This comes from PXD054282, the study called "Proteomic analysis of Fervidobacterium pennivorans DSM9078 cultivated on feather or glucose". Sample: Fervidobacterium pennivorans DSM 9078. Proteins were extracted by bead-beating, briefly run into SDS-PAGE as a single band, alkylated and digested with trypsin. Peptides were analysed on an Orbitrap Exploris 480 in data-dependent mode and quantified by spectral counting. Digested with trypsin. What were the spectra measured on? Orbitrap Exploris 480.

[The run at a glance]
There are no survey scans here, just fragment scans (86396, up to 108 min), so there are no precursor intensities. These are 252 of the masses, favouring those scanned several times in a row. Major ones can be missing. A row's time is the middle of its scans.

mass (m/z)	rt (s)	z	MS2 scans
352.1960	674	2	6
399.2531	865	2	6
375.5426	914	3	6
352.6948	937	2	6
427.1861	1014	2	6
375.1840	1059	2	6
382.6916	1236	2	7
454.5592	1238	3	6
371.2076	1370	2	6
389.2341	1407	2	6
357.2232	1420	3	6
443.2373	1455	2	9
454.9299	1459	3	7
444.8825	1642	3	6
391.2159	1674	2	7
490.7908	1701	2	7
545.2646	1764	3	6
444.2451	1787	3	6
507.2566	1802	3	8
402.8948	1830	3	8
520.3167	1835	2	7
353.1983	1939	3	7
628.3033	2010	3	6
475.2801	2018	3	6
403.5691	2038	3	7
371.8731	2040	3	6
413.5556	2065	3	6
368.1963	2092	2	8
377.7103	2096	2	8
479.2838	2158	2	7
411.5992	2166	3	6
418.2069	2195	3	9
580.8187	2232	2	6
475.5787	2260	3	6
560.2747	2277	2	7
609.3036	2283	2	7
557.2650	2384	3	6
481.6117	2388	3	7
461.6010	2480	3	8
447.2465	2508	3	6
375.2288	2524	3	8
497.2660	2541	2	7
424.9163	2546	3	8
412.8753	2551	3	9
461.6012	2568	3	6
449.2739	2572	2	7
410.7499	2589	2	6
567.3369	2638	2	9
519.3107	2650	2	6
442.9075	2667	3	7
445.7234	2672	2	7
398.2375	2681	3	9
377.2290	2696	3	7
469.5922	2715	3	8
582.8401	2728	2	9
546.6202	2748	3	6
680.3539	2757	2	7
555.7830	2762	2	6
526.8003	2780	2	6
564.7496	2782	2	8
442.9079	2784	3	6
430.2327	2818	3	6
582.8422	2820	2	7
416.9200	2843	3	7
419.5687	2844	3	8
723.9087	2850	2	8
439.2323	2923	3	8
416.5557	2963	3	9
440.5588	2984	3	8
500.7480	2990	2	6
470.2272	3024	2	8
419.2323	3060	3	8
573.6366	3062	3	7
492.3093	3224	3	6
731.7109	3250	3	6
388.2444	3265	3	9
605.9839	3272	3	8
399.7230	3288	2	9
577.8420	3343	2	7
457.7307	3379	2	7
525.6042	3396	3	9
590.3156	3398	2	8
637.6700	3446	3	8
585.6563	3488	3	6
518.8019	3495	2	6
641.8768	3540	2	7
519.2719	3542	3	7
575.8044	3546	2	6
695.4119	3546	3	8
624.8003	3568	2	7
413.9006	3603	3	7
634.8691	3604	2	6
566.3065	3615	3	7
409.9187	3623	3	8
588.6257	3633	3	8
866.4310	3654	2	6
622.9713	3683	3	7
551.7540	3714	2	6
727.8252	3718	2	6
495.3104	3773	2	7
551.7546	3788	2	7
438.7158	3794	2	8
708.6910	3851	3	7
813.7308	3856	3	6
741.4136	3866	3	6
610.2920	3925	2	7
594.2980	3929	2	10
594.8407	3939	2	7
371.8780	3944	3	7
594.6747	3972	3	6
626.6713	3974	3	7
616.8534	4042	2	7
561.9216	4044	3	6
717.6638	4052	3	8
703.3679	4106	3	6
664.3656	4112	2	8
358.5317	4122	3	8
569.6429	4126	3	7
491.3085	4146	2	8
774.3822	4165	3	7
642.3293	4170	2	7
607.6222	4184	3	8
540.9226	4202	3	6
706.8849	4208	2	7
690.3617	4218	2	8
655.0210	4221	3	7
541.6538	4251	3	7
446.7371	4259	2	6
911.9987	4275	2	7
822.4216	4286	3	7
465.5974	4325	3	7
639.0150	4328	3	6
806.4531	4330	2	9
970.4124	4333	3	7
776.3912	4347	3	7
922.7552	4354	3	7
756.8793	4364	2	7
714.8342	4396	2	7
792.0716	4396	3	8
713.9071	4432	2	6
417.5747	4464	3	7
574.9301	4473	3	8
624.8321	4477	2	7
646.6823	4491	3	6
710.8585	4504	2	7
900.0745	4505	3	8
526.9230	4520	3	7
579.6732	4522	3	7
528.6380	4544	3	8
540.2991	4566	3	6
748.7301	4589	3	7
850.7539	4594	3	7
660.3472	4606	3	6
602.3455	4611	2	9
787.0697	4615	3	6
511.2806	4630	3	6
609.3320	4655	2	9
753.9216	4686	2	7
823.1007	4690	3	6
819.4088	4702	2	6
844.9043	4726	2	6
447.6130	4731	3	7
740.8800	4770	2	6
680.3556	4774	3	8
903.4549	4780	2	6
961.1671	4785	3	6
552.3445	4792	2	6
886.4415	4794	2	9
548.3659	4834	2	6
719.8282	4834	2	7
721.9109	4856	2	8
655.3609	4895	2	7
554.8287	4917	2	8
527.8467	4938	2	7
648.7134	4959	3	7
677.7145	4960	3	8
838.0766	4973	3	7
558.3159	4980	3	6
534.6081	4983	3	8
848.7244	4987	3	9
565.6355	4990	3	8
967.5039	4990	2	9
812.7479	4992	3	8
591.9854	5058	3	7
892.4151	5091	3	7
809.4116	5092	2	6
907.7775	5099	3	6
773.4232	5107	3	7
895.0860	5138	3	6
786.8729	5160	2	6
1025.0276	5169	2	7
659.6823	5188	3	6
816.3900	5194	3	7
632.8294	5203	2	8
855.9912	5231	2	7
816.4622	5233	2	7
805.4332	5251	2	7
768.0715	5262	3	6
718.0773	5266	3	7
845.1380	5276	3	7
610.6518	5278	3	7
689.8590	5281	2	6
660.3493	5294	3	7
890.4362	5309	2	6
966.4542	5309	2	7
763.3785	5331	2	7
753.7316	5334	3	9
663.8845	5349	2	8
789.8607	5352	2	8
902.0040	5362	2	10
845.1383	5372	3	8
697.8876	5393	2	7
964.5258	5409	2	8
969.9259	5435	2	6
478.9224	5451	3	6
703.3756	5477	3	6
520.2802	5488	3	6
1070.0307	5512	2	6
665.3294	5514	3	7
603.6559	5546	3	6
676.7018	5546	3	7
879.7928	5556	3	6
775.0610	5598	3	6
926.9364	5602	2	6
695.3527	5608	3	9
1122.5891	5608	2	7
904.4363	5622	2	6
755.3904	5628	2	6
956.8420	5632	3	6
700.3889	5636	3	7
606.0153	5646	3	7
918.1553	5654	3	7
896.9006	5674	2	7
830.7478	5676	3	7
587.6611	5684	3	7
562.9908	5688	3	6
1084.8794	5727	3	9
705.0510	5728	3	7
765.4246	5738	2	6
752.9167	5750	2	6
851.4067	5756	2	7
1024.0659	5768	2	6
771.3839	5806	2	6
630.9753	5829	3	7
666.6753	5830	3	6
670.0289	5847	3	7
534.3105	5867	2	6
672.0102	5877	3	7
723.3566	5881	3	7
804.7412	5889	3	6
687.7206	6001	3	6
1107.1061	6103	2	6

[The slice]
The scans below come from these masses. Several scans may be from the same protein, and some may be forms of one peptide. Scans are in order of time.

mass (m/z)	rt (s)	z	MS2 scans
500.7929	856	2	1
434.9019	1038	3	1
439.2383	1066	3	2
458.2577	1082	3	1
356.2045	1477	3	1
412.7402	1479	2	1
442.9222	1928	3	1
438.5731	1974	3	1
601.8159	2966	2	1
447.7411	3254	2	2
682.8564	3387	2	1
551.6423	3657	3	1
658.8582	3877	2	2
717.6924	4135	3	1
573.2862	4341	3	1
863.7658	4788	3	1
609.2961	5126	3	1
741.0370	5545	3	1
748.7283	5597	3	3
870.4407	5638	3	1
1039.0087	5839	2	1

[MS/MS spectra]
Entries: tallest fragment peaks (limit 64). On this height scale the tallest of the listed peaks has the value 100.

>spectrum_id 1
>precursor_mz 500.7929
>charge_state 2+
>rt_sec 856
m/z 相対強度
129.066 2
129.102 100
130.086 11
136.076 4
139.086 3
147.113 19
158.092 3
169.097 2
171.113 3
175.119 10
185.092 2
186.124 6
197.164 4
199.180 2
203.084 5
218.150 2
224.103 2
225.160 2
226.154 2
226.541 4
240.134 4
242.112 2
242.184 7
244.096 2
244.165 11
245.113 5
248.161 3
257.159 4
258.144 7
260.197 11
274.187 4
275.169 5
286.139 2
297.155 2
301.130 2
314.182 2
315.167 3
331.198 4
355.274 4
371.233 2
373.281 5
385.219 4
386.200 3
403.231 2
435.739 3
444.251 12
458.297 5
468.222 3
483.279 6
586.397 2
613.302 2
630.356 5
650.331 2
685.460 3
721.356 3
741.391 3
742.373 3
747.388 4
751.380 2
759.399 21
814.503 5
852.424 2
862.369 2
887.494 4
Possible identities:
* LKENIQQK | 99%
Peak identities: y1-18 129.10 | y1-17 130.09 | y1 147.11 | b2-17 225.16 | b2 242.18 | y2-18 257.16 | y2-17 258.14 | y2 275.17 | b3 371.23 | y3-18 385.22 | y3-17 386.20 | y3 403.23 | y7-17^2 435.74 | y7^2 444.25 | y5 630.36 | y6-18 741.39 | y6-17 742.37 | y6 759.40 | y7 887.49
Looks chimeric with: GKEVKPTLK [z=2] - b2 186.12 | y2 260.20 | b3 315.17 | y4 458.30 | y6 685.46 | y7 814.50

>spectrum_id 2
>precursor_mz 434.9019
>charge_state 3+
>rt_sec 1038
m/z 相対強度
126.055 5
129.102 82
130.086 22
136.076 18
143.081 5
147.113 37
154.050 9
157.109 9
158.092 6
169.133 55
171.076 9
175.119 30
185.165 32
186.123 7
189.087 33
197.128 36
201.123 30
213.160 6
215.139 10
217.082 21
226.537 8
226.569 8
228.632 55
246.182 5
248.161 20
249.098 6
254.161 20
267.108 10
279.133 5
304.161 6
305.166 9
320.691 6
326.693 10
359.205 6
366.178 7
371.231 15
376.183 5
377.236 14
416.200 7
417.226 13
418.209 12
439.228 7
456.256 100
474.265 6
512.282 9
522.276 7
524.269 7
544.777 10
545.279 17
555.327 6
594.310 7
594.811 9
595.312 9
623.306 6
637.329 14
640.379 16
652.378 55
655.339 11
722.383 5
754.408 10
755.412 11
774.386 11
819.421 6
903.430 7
Possible identities:
* LEQLESEKQAK | 35%
Peak identities: y1-18 129.10 | y1-17 130.09 | y1 147.11 | y2-17 201.12 | a2 215.14 | y9-17^2 522.28 | y10^2 595.31 | y7 819.42

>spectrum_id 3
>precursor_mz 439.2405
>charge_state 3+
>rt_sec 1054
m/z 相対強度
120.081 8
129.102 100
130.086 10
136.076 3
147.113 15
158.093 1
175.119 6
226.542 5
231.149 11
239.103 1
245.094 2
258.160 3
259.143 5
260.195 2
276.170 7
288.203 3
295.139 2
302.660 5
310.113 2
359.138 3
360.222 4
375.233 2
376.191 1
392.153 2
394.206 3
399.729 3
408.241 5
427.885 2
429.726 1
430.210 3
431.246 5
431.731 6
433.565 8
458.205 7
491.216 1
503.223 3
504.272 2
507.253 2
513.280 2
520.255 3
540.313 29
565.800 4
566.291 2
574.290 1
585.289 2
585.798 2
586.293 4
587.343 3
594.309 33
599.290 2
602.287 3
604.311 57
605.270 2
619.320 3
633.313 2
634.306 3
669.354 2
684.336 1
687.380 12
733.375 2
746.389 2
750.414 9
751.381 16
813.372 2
Possible identities:
* KGNNRLEEISR | 90%
Peak identities: y1-17 158.09 | y1 175.12 | y3 375.23 | p-17^3 433.57 | y4 504.27 | y9^2 565.80 | y10-17^2 585.80 | y10^2 594.31 | y5 633.31

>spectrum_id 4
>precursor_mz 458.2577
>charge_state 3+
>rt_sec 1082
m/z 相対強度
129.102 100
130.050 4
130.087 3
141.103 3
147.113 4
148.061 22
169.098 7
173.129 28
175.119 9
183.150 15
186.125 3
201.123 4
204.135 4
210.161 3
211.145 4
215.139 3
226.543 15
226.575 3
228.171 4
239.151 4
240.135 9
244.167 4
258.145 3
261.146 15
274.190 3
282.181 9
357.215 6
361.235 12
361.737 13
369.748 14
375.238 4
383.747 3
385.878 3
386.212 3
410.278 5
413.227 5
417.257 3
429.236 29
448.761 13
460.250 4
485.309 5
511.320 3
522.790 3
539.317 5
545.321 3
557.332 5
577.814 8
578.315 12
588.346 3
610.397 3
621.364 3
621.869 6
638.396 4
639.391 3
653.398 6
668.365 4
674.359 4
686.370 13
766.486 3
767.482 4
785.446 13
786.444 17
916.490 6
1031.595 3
Possible identities:
* SIQKELEQNKR | 80%
Peak identities: a2 173.13 | y1 175.12 | b2 201.12 | y3 417.26 | y8^2 522.79 | y4 545.32 | y9-18^2 577.81 | y9-17^2 578.32 | y5 674.36 | y7 916.49

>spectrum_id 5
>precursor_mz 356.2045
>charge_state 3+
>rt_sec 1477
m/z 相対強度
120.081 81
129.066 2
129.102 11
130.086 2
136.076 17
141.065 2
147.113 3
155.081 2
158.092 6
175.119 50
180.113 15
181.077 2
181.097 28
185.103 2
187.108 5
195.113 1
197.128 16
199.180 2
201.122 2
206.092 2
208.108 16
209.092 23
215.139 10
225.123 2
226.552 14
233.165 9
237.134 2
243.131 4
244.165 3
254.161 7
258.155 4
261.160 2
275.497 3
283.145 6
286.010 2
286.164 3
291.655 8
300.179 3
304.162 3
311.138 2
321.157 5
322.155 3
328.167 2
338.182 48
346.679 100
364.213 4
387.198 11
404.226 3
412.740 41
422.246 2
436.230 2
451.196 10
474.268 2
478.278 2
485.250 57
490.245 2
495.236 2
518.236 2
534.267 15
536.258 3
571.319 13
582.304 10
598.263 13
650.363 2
Possible identities:
* ELPRPAVER | 99%
Peak identities: y1-17 158.09 | y1 175.12 | a2 215.14 | b2-18 225.12 | b2 243.13 | y7^3 275.50 | y5^2 286.16 | y2 304.16 | y6^2 364.21 | y7-17^2 404.23 | y7^2 412.74 | y4 474.27 | b4-18 478.28 | y5 571.32

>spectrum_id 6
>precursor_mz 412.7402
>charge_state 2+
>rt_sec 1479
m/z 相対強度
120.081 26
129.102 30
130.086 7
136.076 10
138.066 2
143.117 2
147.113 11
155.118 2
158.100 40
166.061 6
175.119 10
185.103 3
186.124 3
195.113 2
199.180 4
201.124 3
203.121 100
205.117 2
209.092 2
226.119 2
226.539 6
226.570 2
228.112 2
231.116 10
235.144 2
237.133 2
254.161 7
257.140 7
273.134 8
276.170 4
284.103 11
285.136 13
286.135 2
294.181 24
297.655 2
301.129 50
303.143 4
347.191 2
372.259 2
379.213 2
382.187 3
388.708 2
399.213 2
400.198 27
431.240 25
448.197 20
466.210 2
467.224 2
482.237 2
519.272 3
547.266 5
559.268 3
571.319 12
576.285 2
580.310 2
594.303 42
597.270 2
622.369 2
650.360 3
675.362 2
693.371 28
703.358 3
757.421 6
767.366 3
Possible identities: no reliable match

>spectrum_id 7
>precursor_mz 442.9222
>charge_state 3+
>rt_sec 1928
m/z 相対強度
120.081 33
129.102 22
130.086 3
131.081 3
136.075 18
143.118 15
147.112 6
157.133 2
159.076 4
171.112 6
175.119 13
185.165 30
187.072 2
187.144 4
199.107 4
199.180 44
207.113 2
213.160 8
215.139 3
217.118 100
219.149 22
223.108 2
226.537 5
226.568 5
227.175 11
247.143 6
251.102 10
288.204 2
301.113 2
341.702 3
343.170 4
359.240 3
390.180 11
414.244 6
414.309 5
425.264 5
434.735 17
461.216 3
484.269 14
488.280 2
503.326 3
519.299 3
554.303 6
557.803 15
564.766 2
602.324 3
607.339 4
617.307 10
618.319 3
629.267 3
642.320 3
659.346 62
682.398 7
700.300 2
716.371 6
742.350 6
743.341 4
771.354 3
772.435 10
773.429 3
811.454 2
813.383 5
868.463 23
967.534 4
Possible identities:
* LVFVGEKEHLR | 99%
Peak identities: imm. F 120.08 | y1 175.12 | a2 185.17 | b2 213.16 | y2 288.20 | y5^2 341.70 | y3 425.26 | y7^2 434.74 | y8^2 484.27 | y4 554.30 | y9^2 557.80 | y10^2 607.34 | y5 682.40 | y7 868.46 | y8 967.53
Looks chimeric with: LIGNEIAR [z=2] - b2 227.18 | y3 359.24 | y4 488.28 | y5 602.32 | y6 659.35 | y7 772.44

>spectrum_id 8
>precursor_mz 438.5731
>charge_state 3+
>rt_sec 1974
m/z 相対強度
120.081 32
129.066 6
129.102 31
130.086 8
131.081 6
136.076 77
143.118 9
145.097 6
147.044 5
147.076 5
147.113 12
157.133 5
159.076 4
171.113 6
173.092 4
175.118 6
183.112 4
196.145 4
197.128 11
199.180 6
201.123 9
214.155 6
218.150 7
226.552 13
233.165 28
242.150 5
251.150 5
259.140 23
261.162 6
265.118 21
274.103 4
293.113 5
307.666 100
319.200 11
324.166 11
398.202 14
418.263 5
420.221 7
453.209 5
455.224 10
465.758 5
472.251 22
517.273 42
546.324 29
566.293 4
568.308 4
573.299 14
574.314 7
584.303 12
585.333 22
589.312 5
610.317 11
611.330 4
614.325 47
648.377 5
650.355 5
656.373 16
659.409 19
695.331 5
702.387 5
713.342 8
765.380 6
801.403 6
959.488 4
Possible identities:
* QIISADITSHTK | 90%
Peak identities: y1-18 129.10 | y1-17 130.09 | y1 147.11 | a2 214.16 | b2 242.15 | y4-17 455.22 | y4 472.25 | y5 573.30 | b11^2 584.30 | b6-18 610.32 | y7 801.40 | y9 959.49
Looks chimeric with: KGATNLAIGAVTAK [z=3] - y2 218.15 | y4 418.26 | y6 546.32 | b6 585.33 | b7 656.37 | y7 659.41

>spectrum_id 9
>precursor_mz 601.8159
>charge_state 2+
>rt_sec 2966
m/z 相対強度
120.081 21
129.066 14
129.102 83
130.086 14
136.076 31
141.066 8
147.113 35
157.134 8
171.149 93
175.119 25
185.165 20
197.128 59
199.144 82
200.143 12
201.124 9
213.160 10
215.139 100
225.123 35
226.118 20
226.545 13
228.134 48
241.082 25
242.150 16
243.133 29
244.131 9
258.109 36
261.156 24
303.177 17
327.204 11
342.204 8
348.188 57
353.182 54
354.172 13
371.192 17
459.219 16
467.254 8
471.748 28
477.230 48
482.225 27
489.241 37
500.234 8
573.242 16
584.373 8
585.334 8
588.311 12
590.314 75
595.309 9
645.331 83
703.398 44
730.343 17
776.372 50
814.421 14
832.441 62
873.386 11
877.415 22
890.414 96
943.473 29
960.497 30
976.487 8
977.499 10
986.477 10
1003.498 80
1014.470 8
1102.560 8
Possible identities:
* ELQEILESNK | 99%
Peak identities: y1-18 129.10 | y1-17 130.09 | y1 147.11 | a2 215.14 | b2-18 225.12 | internal LQ 242.15 | b2 243.13 | y2-17 244.13 | internal QE 258.11 | y2 261.16 | y3 348.19 | b3-18 353.18 | b3 371.19 | y4-18 459.22 | y8-18^2 471.75 | y4 477.23 | b4-18 482.23 | b4 500.23 | y5 590.31 | b5-18 595.31 | y6 703.40 | y7 832.44 | y8-17 943.47 | y8 960.50
Looks chimeric with: VVINMGVGEGAR [z=2] - y1 175.12 | b2 199.14 | y3 303.18 | y5 489.24 | y6 588.31 | y7 645.33 | y8 776.37 | y9 890.41 | y10 1003.50 | y11 1102.56

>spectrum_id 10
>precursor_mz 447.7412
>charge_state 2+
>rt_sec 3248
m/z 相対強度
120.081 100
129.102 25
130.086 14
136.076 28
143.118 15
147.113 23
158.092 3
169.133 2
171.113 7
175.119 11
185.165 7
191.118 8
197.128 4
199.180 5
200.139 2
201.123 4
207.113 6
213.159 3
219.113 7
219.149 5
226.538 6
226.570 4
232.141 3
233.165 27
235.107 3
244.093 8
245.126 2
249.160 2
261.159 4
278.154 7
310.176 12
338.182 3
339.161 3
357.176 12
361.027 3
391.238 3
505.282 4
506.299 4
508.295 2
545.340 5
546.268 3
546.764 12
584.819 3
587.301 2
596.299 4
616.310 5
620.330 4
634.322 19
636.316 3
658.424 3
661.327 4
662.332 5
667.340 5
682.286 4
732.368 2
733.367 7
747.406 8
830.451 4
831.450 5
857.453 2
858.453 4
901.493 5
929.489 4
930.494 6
Possible identities:
* FIENLMK | 90%
Peak identities: imm. F 120.08 | y1-18 129.10 | y1-17 130.09 | y1 147.11 | a2 233.17 | internal EN 244.09 | b2 261.16 | y2 278.15 | internal IEN 357.18 | y3 391.24 | y4 505.28 | y5-18 616.31 | y5 634.32 | y6 747.41

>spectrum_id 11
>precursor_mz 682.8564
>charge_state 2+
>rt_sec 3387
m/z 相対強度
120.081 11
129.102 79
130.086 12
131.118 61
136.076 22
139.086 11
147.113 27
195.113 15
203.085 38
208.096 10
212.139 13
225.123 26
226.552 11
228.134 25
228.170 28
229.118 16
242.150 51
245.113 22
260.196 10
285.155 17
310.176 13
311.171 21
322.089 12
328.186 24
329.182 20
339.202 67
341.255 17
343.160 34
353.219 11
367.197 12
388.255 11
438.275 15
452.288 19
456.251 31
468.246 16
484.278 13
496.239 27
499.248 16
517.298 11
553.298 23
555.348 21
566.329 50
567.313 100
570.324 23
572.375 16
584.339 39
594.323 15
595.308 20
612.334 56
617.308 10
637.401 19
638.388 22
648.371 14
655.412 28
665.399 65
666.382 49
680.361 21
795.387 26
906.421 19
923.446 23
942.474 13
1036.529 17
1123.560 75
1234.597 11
Possible identities:
* LQSLQDYEQLK | 99%
Peak identities: y1-18 129.10 | y1-17 130.09 | imm. Y 136.08 | y1 147.11 | b2-17 225.12 | b2 242.15 | y2 260.20 | b3-18 311.17 | b3 329.18 | y3 388.26 | y4 517.30 | b5-17 553.30 | b5 570.32 | y10-18^2 617.31 | y5 680.36 | y6 795.39 | y7-17 906.42 | y7 923.45 | y8 1036.53 | y9 1123.56 | y10-17 1234.60

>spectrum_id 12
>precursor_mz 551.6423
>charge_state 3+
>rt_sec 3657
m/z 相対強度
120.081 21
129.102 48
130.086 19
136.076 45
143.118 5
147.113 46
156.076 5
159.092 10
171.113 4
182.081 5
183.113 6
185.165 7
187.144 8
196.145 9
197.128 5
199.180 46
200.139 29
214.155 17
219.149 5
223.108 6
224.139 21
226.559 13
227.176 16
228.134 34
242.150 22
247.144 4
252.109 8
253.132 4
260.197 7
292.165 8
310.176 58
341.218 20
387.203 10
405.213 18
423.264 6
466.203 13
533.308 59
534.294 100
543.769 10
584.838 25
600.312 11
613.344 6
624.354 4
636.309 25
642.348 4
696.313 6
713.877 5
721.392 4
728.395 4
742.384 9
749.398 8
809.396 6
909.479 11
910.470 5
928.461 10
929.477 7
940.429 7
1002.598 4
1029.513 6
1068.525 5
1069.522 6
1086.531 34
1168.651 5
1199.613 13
Possible identities:
* ILNLLGTWENSHKK | 99%
Peak identities: y1-18 129.10 | y1-17 130.09 | y1 147.11 | imm. W 159.09 | a2 199.18 | b2 227.18 | b3 341.22 | y9^2 543.77 | y10^2 600.31 | y5 613.34 | y12^2 713.88 | y6 742.38 | y7 928.46 | y8 1029.51 | y9-18 1068.53 | y9-18 isotope 1069.52 | y9 1086.53 | y10 1199.61

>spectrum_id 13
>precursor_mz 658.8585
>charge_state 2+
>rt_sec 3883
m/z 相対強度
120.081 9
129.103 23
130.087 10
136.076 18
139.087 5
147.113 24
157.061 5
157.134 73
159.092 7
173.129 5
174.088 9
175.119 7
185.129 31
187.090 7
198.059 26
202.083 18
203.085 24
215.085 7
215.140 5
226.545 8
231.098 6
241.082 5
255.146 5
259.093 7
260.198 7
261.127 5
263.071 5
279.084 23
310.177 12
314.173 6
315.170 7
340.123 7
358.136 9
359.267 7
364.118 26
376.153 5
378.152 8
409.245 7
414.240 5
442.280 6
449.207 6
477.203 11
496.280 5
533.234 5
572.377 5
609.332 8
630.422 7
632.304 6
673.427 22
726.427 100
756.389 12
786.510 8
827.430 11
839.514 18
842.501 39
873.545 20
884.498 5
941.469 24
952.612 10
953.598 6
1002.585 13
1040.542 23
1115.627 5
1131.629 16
Possible identities:
* NSSSVPDIGILSK | 85%
Peak identities: y1-18 129.10 | y1-17 130.09 | y1 147.11 | a2 174.09 | b2 202.08 | b4-18 358.14 | y6 630.42 | y8 842.50 | y11 1115.63
Looks chimeric with: AIEESITNVVIK [z=2] - b2 185.13 | y2 260.20 | b3 314.17 | y3 359.27 | y5 572.38 | y6 673.43 | y7 786.51 | y8 873.55 | y9 1002.59 | y10 1131.63

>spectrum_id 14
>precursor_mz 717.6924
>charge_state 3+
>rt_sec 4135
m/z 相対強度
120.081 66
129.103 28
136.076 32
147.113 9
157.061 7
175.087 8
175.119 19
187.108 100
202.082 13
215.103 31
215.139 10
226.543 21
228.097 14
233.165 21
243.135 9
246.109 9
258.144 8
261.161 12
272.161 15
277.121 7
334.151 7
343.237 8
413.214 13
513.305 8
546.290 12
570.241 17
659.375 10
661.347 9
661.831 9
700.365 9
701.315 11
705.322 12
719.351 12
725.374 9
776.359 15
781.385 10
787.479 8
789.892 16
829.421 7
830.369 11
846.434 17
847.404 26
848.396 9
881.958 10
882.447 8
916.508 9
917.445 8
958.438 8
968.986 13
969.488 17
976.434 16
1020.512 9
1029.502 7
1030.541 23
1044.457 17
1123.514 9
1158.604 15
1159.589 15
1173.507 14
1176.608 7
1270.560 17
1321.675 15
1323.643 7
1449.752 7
Possible identities:
* DVSSALEQYQNEKIELER | 99%
Peak identities: imm. Y 136.08 | y1 175.12 | a2 187.11 | b2 215.10 | internal SSA-18 228.10 | internal SSA 246.11 | internal SAL 272.16 | y4 546.29 | y5 659.38 | y10^2 661.35 | y11^2 725.37 | y12-17^2 781.39 | y6 787.48 | y12^2 789.89 | y13^2 846.43 | y14^2 881.96 | y7 916.51 | y16^2 968.99 | y16^2 isotope 969.49 | b9-17 976.43 | y8 1030.54 | y9 1158.60 | y10 1321.68 | y11 1449.75

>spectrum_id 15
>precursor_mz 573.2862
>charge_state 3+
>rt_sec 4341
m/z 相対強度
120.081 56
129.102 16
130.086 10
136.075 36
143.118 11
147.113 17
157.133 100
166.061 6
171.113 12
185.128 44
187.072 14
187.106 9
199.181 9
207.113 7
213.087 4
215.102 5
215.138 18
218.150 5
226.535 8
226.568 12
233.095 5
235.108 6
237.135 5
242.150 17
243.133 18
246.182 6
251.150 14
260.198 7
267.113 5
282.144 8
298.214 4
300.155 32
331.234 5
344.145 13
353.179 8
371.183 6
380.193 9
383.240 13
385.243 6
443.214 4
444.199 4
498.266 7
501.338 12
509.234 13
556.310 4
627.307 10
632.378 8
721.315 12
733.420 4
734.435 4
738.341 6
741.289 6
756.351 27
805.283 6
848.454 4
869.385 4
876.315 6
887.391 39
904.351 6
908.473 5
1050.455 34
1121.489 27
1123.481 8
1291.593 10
Possible identities:
* ALLEGLAYMEEDHVK | 99%
Peak identities: y1-18 129.10 | y1-17 130.09 | imm. Y 136.08 | internal GL-28 143.12 | y1 147.11 | a2 157.13 | internal GL 171.11 | b2 185.13 | internal EG 187.07 | internal AY-28 207.11 | internal LE-28 215.14 | internal AY 235.11 | internal HV 237.14 | internal GLA 242.15 | internal LE 243.13 | y2 246.18 | internal LEG-18 282.14 | b3 298.21 | internal LEG 300.16 | y3 383.24 | y7^2 444.20 | y4 498.27 | y5 627.31 | y6-18 738.34 | y6 756.35 | y7-18 869.39 | y7 887.39 | y8 1050.46 | y9 1121.49 | y11 1291.59
Looks chimeric with: IHEEPDFDTMLQLK [z=3] - b2 251.15 | y2 260.20 | b3 380.19 | y4 501.34 | b4 509.23 | y5 632.38 | b6 721.32 | y7 848.45

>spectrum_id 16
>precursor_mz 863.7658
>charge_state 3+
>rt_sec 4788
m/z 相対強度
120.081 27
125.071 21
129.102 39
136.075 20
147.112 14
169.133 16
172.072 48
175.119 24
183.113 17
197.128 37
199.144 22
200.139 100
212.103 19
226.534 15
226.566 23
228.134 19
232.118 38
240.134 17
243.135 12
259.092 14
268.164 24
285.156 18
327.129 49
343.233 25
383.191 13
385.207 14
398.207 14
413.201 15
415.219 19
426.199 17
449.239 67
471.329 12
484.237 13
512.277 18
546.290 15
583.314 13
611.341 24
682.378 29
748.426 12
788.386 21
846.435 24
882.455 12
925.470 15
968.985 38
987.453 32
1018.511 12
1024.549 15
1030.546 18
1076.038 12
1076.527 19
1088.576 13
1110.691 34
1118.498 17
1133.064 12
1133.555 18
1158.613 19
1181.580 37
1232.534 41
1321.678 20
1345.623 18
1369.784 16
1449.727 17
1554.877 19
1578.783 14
Compared with scan 14, the neutral mass is about 438.22 Da heavier. The peaks in common include that scan's y1, y4, y8, y9, y10, y11, y13^2 and y16^2.
Possible identities:
* NLPNDVSSALEQYQNEKIELER | 99%
Peak identities: imm. Y 136.08 | y1 175.12 | a2 200.14 | b2 228.13 | internal PND 327.13 | internal PNDV 426.20 | y4 546.29 | y13^2 846.44 | y15^2 925.47 | y16^2 968.99 | y17^2 1018.51 | y8 1030.55 | y18^2 1076.04 | y19^2 1133.06 | y9 1158.61 | y20^2 1181.58 | y10 1321.68 | y11 1449.73 | y12 1578.78

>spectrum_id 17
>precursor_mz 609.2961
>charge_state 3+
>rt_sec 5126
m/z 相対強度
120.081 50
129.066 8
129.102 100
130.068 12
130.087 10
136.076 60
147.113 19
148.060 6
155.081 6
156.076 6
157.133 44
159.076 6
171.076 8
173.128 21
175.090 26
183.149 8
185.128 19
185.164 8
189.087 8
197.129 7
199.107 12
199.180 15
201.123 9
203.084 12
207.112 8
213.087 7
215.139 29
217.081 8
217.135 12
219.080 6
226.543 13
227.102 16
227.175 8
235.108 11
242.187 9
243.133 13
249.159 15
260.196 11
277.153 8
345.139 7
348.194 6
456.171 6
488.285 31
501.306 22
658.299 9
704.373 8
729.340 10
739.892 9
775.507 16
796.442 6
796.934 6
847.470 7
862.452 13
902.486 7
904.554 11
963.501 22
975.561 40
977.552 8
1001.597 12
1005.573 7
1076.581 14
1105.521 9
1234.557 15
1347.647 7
Possible identities:
* MAYLIEEDFEKFYK | 90%
Peak identities: imm. F 120.08 | y1-18 129.10 | y1-17 130.09 | imm. Y 136.08 | y1 147.11 | a2 175.09 | b2 203.08 | y8 1105.52 | y9 1234.56 | y10 1347.65

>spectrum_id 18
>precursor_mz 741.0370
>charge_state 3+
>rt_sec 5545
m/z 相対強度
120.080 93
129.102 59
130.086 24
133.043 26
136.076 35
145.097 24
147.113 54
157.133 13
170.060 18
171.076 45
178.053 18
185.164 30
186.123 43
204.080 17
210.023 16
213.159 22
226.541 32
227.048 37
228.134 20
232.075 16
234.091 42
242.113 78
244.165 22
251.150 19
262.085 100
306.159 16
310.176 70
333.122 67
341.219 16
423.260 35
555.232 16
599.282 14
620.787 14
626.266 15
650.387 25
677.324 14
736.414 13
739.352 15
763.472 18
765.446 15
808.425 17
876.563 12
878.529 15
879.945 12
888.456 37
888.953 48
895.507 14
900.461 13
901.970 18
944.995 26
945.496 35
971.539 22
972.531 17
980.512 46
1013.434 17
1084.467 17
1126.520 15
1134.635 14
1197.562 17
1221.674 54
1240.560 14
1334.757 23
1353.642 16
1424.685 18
Possible identities:
* TC(cam)AIC(cam)GSHLSEELLNILYK | 99%
Peak identities: y1-18 129.10 | y1-17 130.09 | imm. C(cam) 133.04 | imm. Y 136.08 | y1 147.11 | internal C(cam)A-28 204.08 | internal LN 228.13 | internal C(cam)A 232.08 | a2 234.09 | internal HL 251.15 | b2 262.09 | y2 310.18 | b3 333.12 | internal LLN 341.22 | y3 423.26 | y5 650.39 | y12^2 736.41 | y6 763.47 | y7 876.56 | y15-17^2 879.95 | y15^2 888.46 | y15^2 isotope 888.95 | y16^2 945.00 | y16^2 isotope 945.50 | y17^2 980.51 | y9 1134.64 | y10 1221.67 | y11 1334.76

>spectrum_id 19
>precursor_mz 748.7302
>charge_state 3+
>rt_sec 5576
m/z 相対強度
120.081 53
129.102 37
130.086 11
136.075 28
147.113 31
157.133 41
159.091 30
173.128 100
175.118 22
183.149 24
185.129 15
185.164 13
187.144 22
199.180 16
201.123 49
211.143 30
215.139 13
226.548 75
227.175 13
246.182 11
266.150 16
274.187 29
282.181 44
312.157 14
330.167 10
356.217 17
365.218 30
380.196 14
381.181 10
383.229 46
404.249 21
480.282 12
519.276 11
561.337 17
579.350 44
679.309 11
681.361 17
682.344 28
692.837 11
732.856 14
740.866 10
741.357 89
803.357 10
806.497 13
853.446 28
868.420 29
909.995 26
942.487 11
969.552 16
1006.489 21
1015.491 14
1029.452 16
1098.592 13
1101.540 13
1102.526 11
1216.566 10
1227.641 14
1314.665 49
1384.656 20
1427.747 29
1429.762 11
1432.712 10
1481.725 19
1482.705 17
Possible identities:
* SLTSESLVISEEYYNLLKR | 90%
Peak identities: imm. Y 136.08 | a2 173.13 | y1 175.12 | b2 201.12 | internal ESL-18 312.16 | internal ESL 330.17 | y6 806.50 | y7 969.55 | y8 1098.59 | y9 1227.64 | y10 1314.67 | y11 1427.75

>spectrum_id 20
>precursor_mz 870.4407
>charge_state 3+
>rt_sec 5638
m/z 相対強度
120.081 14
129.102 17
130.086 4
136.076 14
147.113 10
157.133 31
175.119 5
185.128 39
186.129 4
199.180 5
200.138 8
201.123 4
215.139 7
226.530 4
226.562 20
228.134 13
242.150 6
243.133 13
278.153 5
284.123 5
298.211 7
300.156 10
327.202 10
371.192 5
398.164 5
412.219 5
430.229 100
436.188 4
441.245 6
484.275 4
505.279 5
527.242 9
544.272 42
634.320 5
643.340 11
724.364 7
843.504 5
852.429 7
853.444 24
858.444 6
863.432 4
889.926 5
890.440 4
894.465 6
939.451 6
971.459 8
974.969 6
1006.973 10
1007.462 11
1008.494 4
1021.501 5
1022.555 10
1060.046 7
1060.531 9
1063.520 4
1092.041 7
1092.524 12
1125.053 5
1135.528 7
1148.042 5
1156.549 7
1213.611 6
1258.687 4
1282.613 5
Relative to scan 15, this peptide measures about 891.46 Da heavier. Shared peaks include that scan's b2, b3 and y1. Shifted by that mass, divided by the ion's charge: that scan's y7^2 to 889.93 (y14^2 here).
Possible identities:
* ALLEGLAYM(ox)EEDHVKFIENLMK | 99%
Peak identities: imm. F 120.08 | y1-18 129.10 | y1-17 130.09 | imm. Y 136.08 | y1 147.11 | a2 157.13 | b2 185.13 | b2 isotope 186.13 | internal GLA 242.15 | y2 278.15 | b3 298.21 | internal LEG 300.16 | internal EGLA 371.19 | b5 484.28 | y4 505.28 | y5 634.32 | y14^2 889.93 | y7 894.47 | y15-64^2 939.45 | y15^2 971.46 | y16-64^2 974.97 | y16^2 1006.97 | y17^2 1063.52 | y19-17^2 1148.04 | y19^2 1156.55 | y10 1258.69

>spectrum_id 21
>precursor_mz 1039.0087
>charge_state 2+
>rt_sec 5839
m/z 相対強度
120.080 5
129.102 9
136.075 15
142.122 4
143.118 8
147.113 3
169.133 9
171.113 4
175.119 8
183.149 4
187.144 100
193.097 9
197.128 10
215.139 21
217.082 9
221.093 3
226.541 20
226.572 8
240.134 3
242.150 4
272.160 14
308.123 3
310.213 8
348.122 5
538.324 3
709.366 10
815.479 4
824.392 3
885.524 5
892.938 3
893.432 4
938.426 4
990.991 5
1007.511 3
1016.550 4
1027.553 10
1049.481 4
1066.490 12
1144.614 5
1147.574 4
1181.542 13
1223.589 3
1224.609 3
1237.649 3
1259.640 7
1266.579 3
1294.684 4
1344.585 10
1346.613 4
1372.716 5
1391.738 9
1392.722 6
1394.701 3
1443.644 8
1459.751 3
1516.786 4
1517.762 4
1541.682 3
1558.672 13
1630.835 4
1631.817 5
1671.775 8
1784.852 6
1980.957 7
Possible identities:
* SEMVNGSLDQMANDLAILR | 90%
Peak identities: y1 175.12 | b2 217.08 | b3 348.12 | y8 885.52 | y9 1016.55 | y10 1144.61 | y11 1259.64 | y12 1372.72 | y13 1459.75 | y14 1516.79 | y15 1630.84

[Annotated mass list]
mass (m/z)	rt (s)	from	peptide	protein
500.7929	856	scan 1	LKENIQQK	Rad50/SbcC-type AAA domain-containing protein (H9UB07)
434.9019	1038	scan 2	LEQLESEKQAK (only a guess)	Rad50/SbcC-type AAA domain-containing protein (H9UB07), if the peptide is right
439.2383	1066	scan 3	KGNNRLEEISR	Rad50/SbcC-type AAA domain-containing protein (H9UB07)
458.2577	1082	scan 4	SIQKELEQNKR (uncertain)	Rad50/SbcC-type AAA domain-containing protein (H9UB07), if the peptide is right
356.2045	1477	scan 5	ELPRPAVER	Rad50/SbcC-type AAA domain-containing protein (H9UB07)
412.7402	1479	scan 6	unknown	-
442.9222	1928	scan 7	LVFVGEKEHLR	Rad50/SbcC-type AAA domain-containing protein (H9UB07)
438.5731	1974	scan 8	QIISADITSHTK	Rad50/SbcC-type AAA domain-containing protein (H9UB07)
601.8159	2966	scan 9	ELQEILESNK	Rad50/SbcC-type AAA domain-containing protein (H9UB07)
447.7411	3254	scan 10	FIENLMK	Rubrerythrin diiron-binding domain-containing protein (H9UDA6)
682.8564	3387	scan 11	LQSLQDYEQLK	Rad50/SbcC-type AAA domain-containing protein (H9UB07)
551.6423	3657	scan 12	ILNLLGTWENSHKK	Rubrerythrin diiron-binding domain-containing protein (H9UDA6)
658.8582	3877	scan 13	NSSSVPDIGILSK	Rad50/SbcC-type AAA domain-containing protein (H9UB07)
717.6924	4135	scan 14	DVSSALEQYQNEKIELER	Rad50/SbcC-type AAA domain-containing protein (H9UB07)
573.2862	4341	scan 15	ALLEGLAYMEEDHVK	Rubrerythrin diiron-binding domain-containing protein (H9UDA6)
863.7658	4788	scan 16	NLPNDVSSALEQYQNEKIELER	Rad50/SbcC-type AAA domain-containing protein (H9UB07)
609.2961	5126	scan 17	MAYLIEEDFEKFYK	Rubrerythrin diiron-binding domain-containing protein (H9UDA6)
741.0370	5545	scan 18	TC(cam)AIC(cam)GSHLSEELLNILYK	Rad50/SbcC-type AAA domain-containing protein (H9UB07)
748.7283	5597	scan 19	SLTSESLVISEEYYNLLKR	Rad50/SbcC-type AAA domain-containing protein (H9UB07)
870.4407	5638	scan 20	ALLEGLAYM(ox)EEDHVKFIENLMK	Rubrerythrin diiron-binding domain-containing protein (H9UDA6)
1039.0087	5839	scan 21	SEMVNGSLDQMANDLAILR	Rubrerythrin diiron-binding domain-containing protein (H9UDA6)

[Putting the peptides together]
- Scans 1, 3, 5, 7, 8, 9, 11, 13, 14, 16, 18 and 19: 12 peptides of Rad50/SbcC-type AAA domain-containing protein (Ferpe_0566, H9UB07). These scans cover residues 80-92, 107-117, 226-236, 273-283, 341-349, 355-392, 428-457, 478-487 and 515-526 of its 663 residues. Scans 2 and 4 may belong here too.
- Scans 10, 12, 15, 17, 20 and 21: 6 peptides of Rubrerythrin diiron-binding domain-containing protein (Ferpe_1428, H9UDA6). These scans cover residues 36-57, 86-118 and 132-145 of its 168 residues.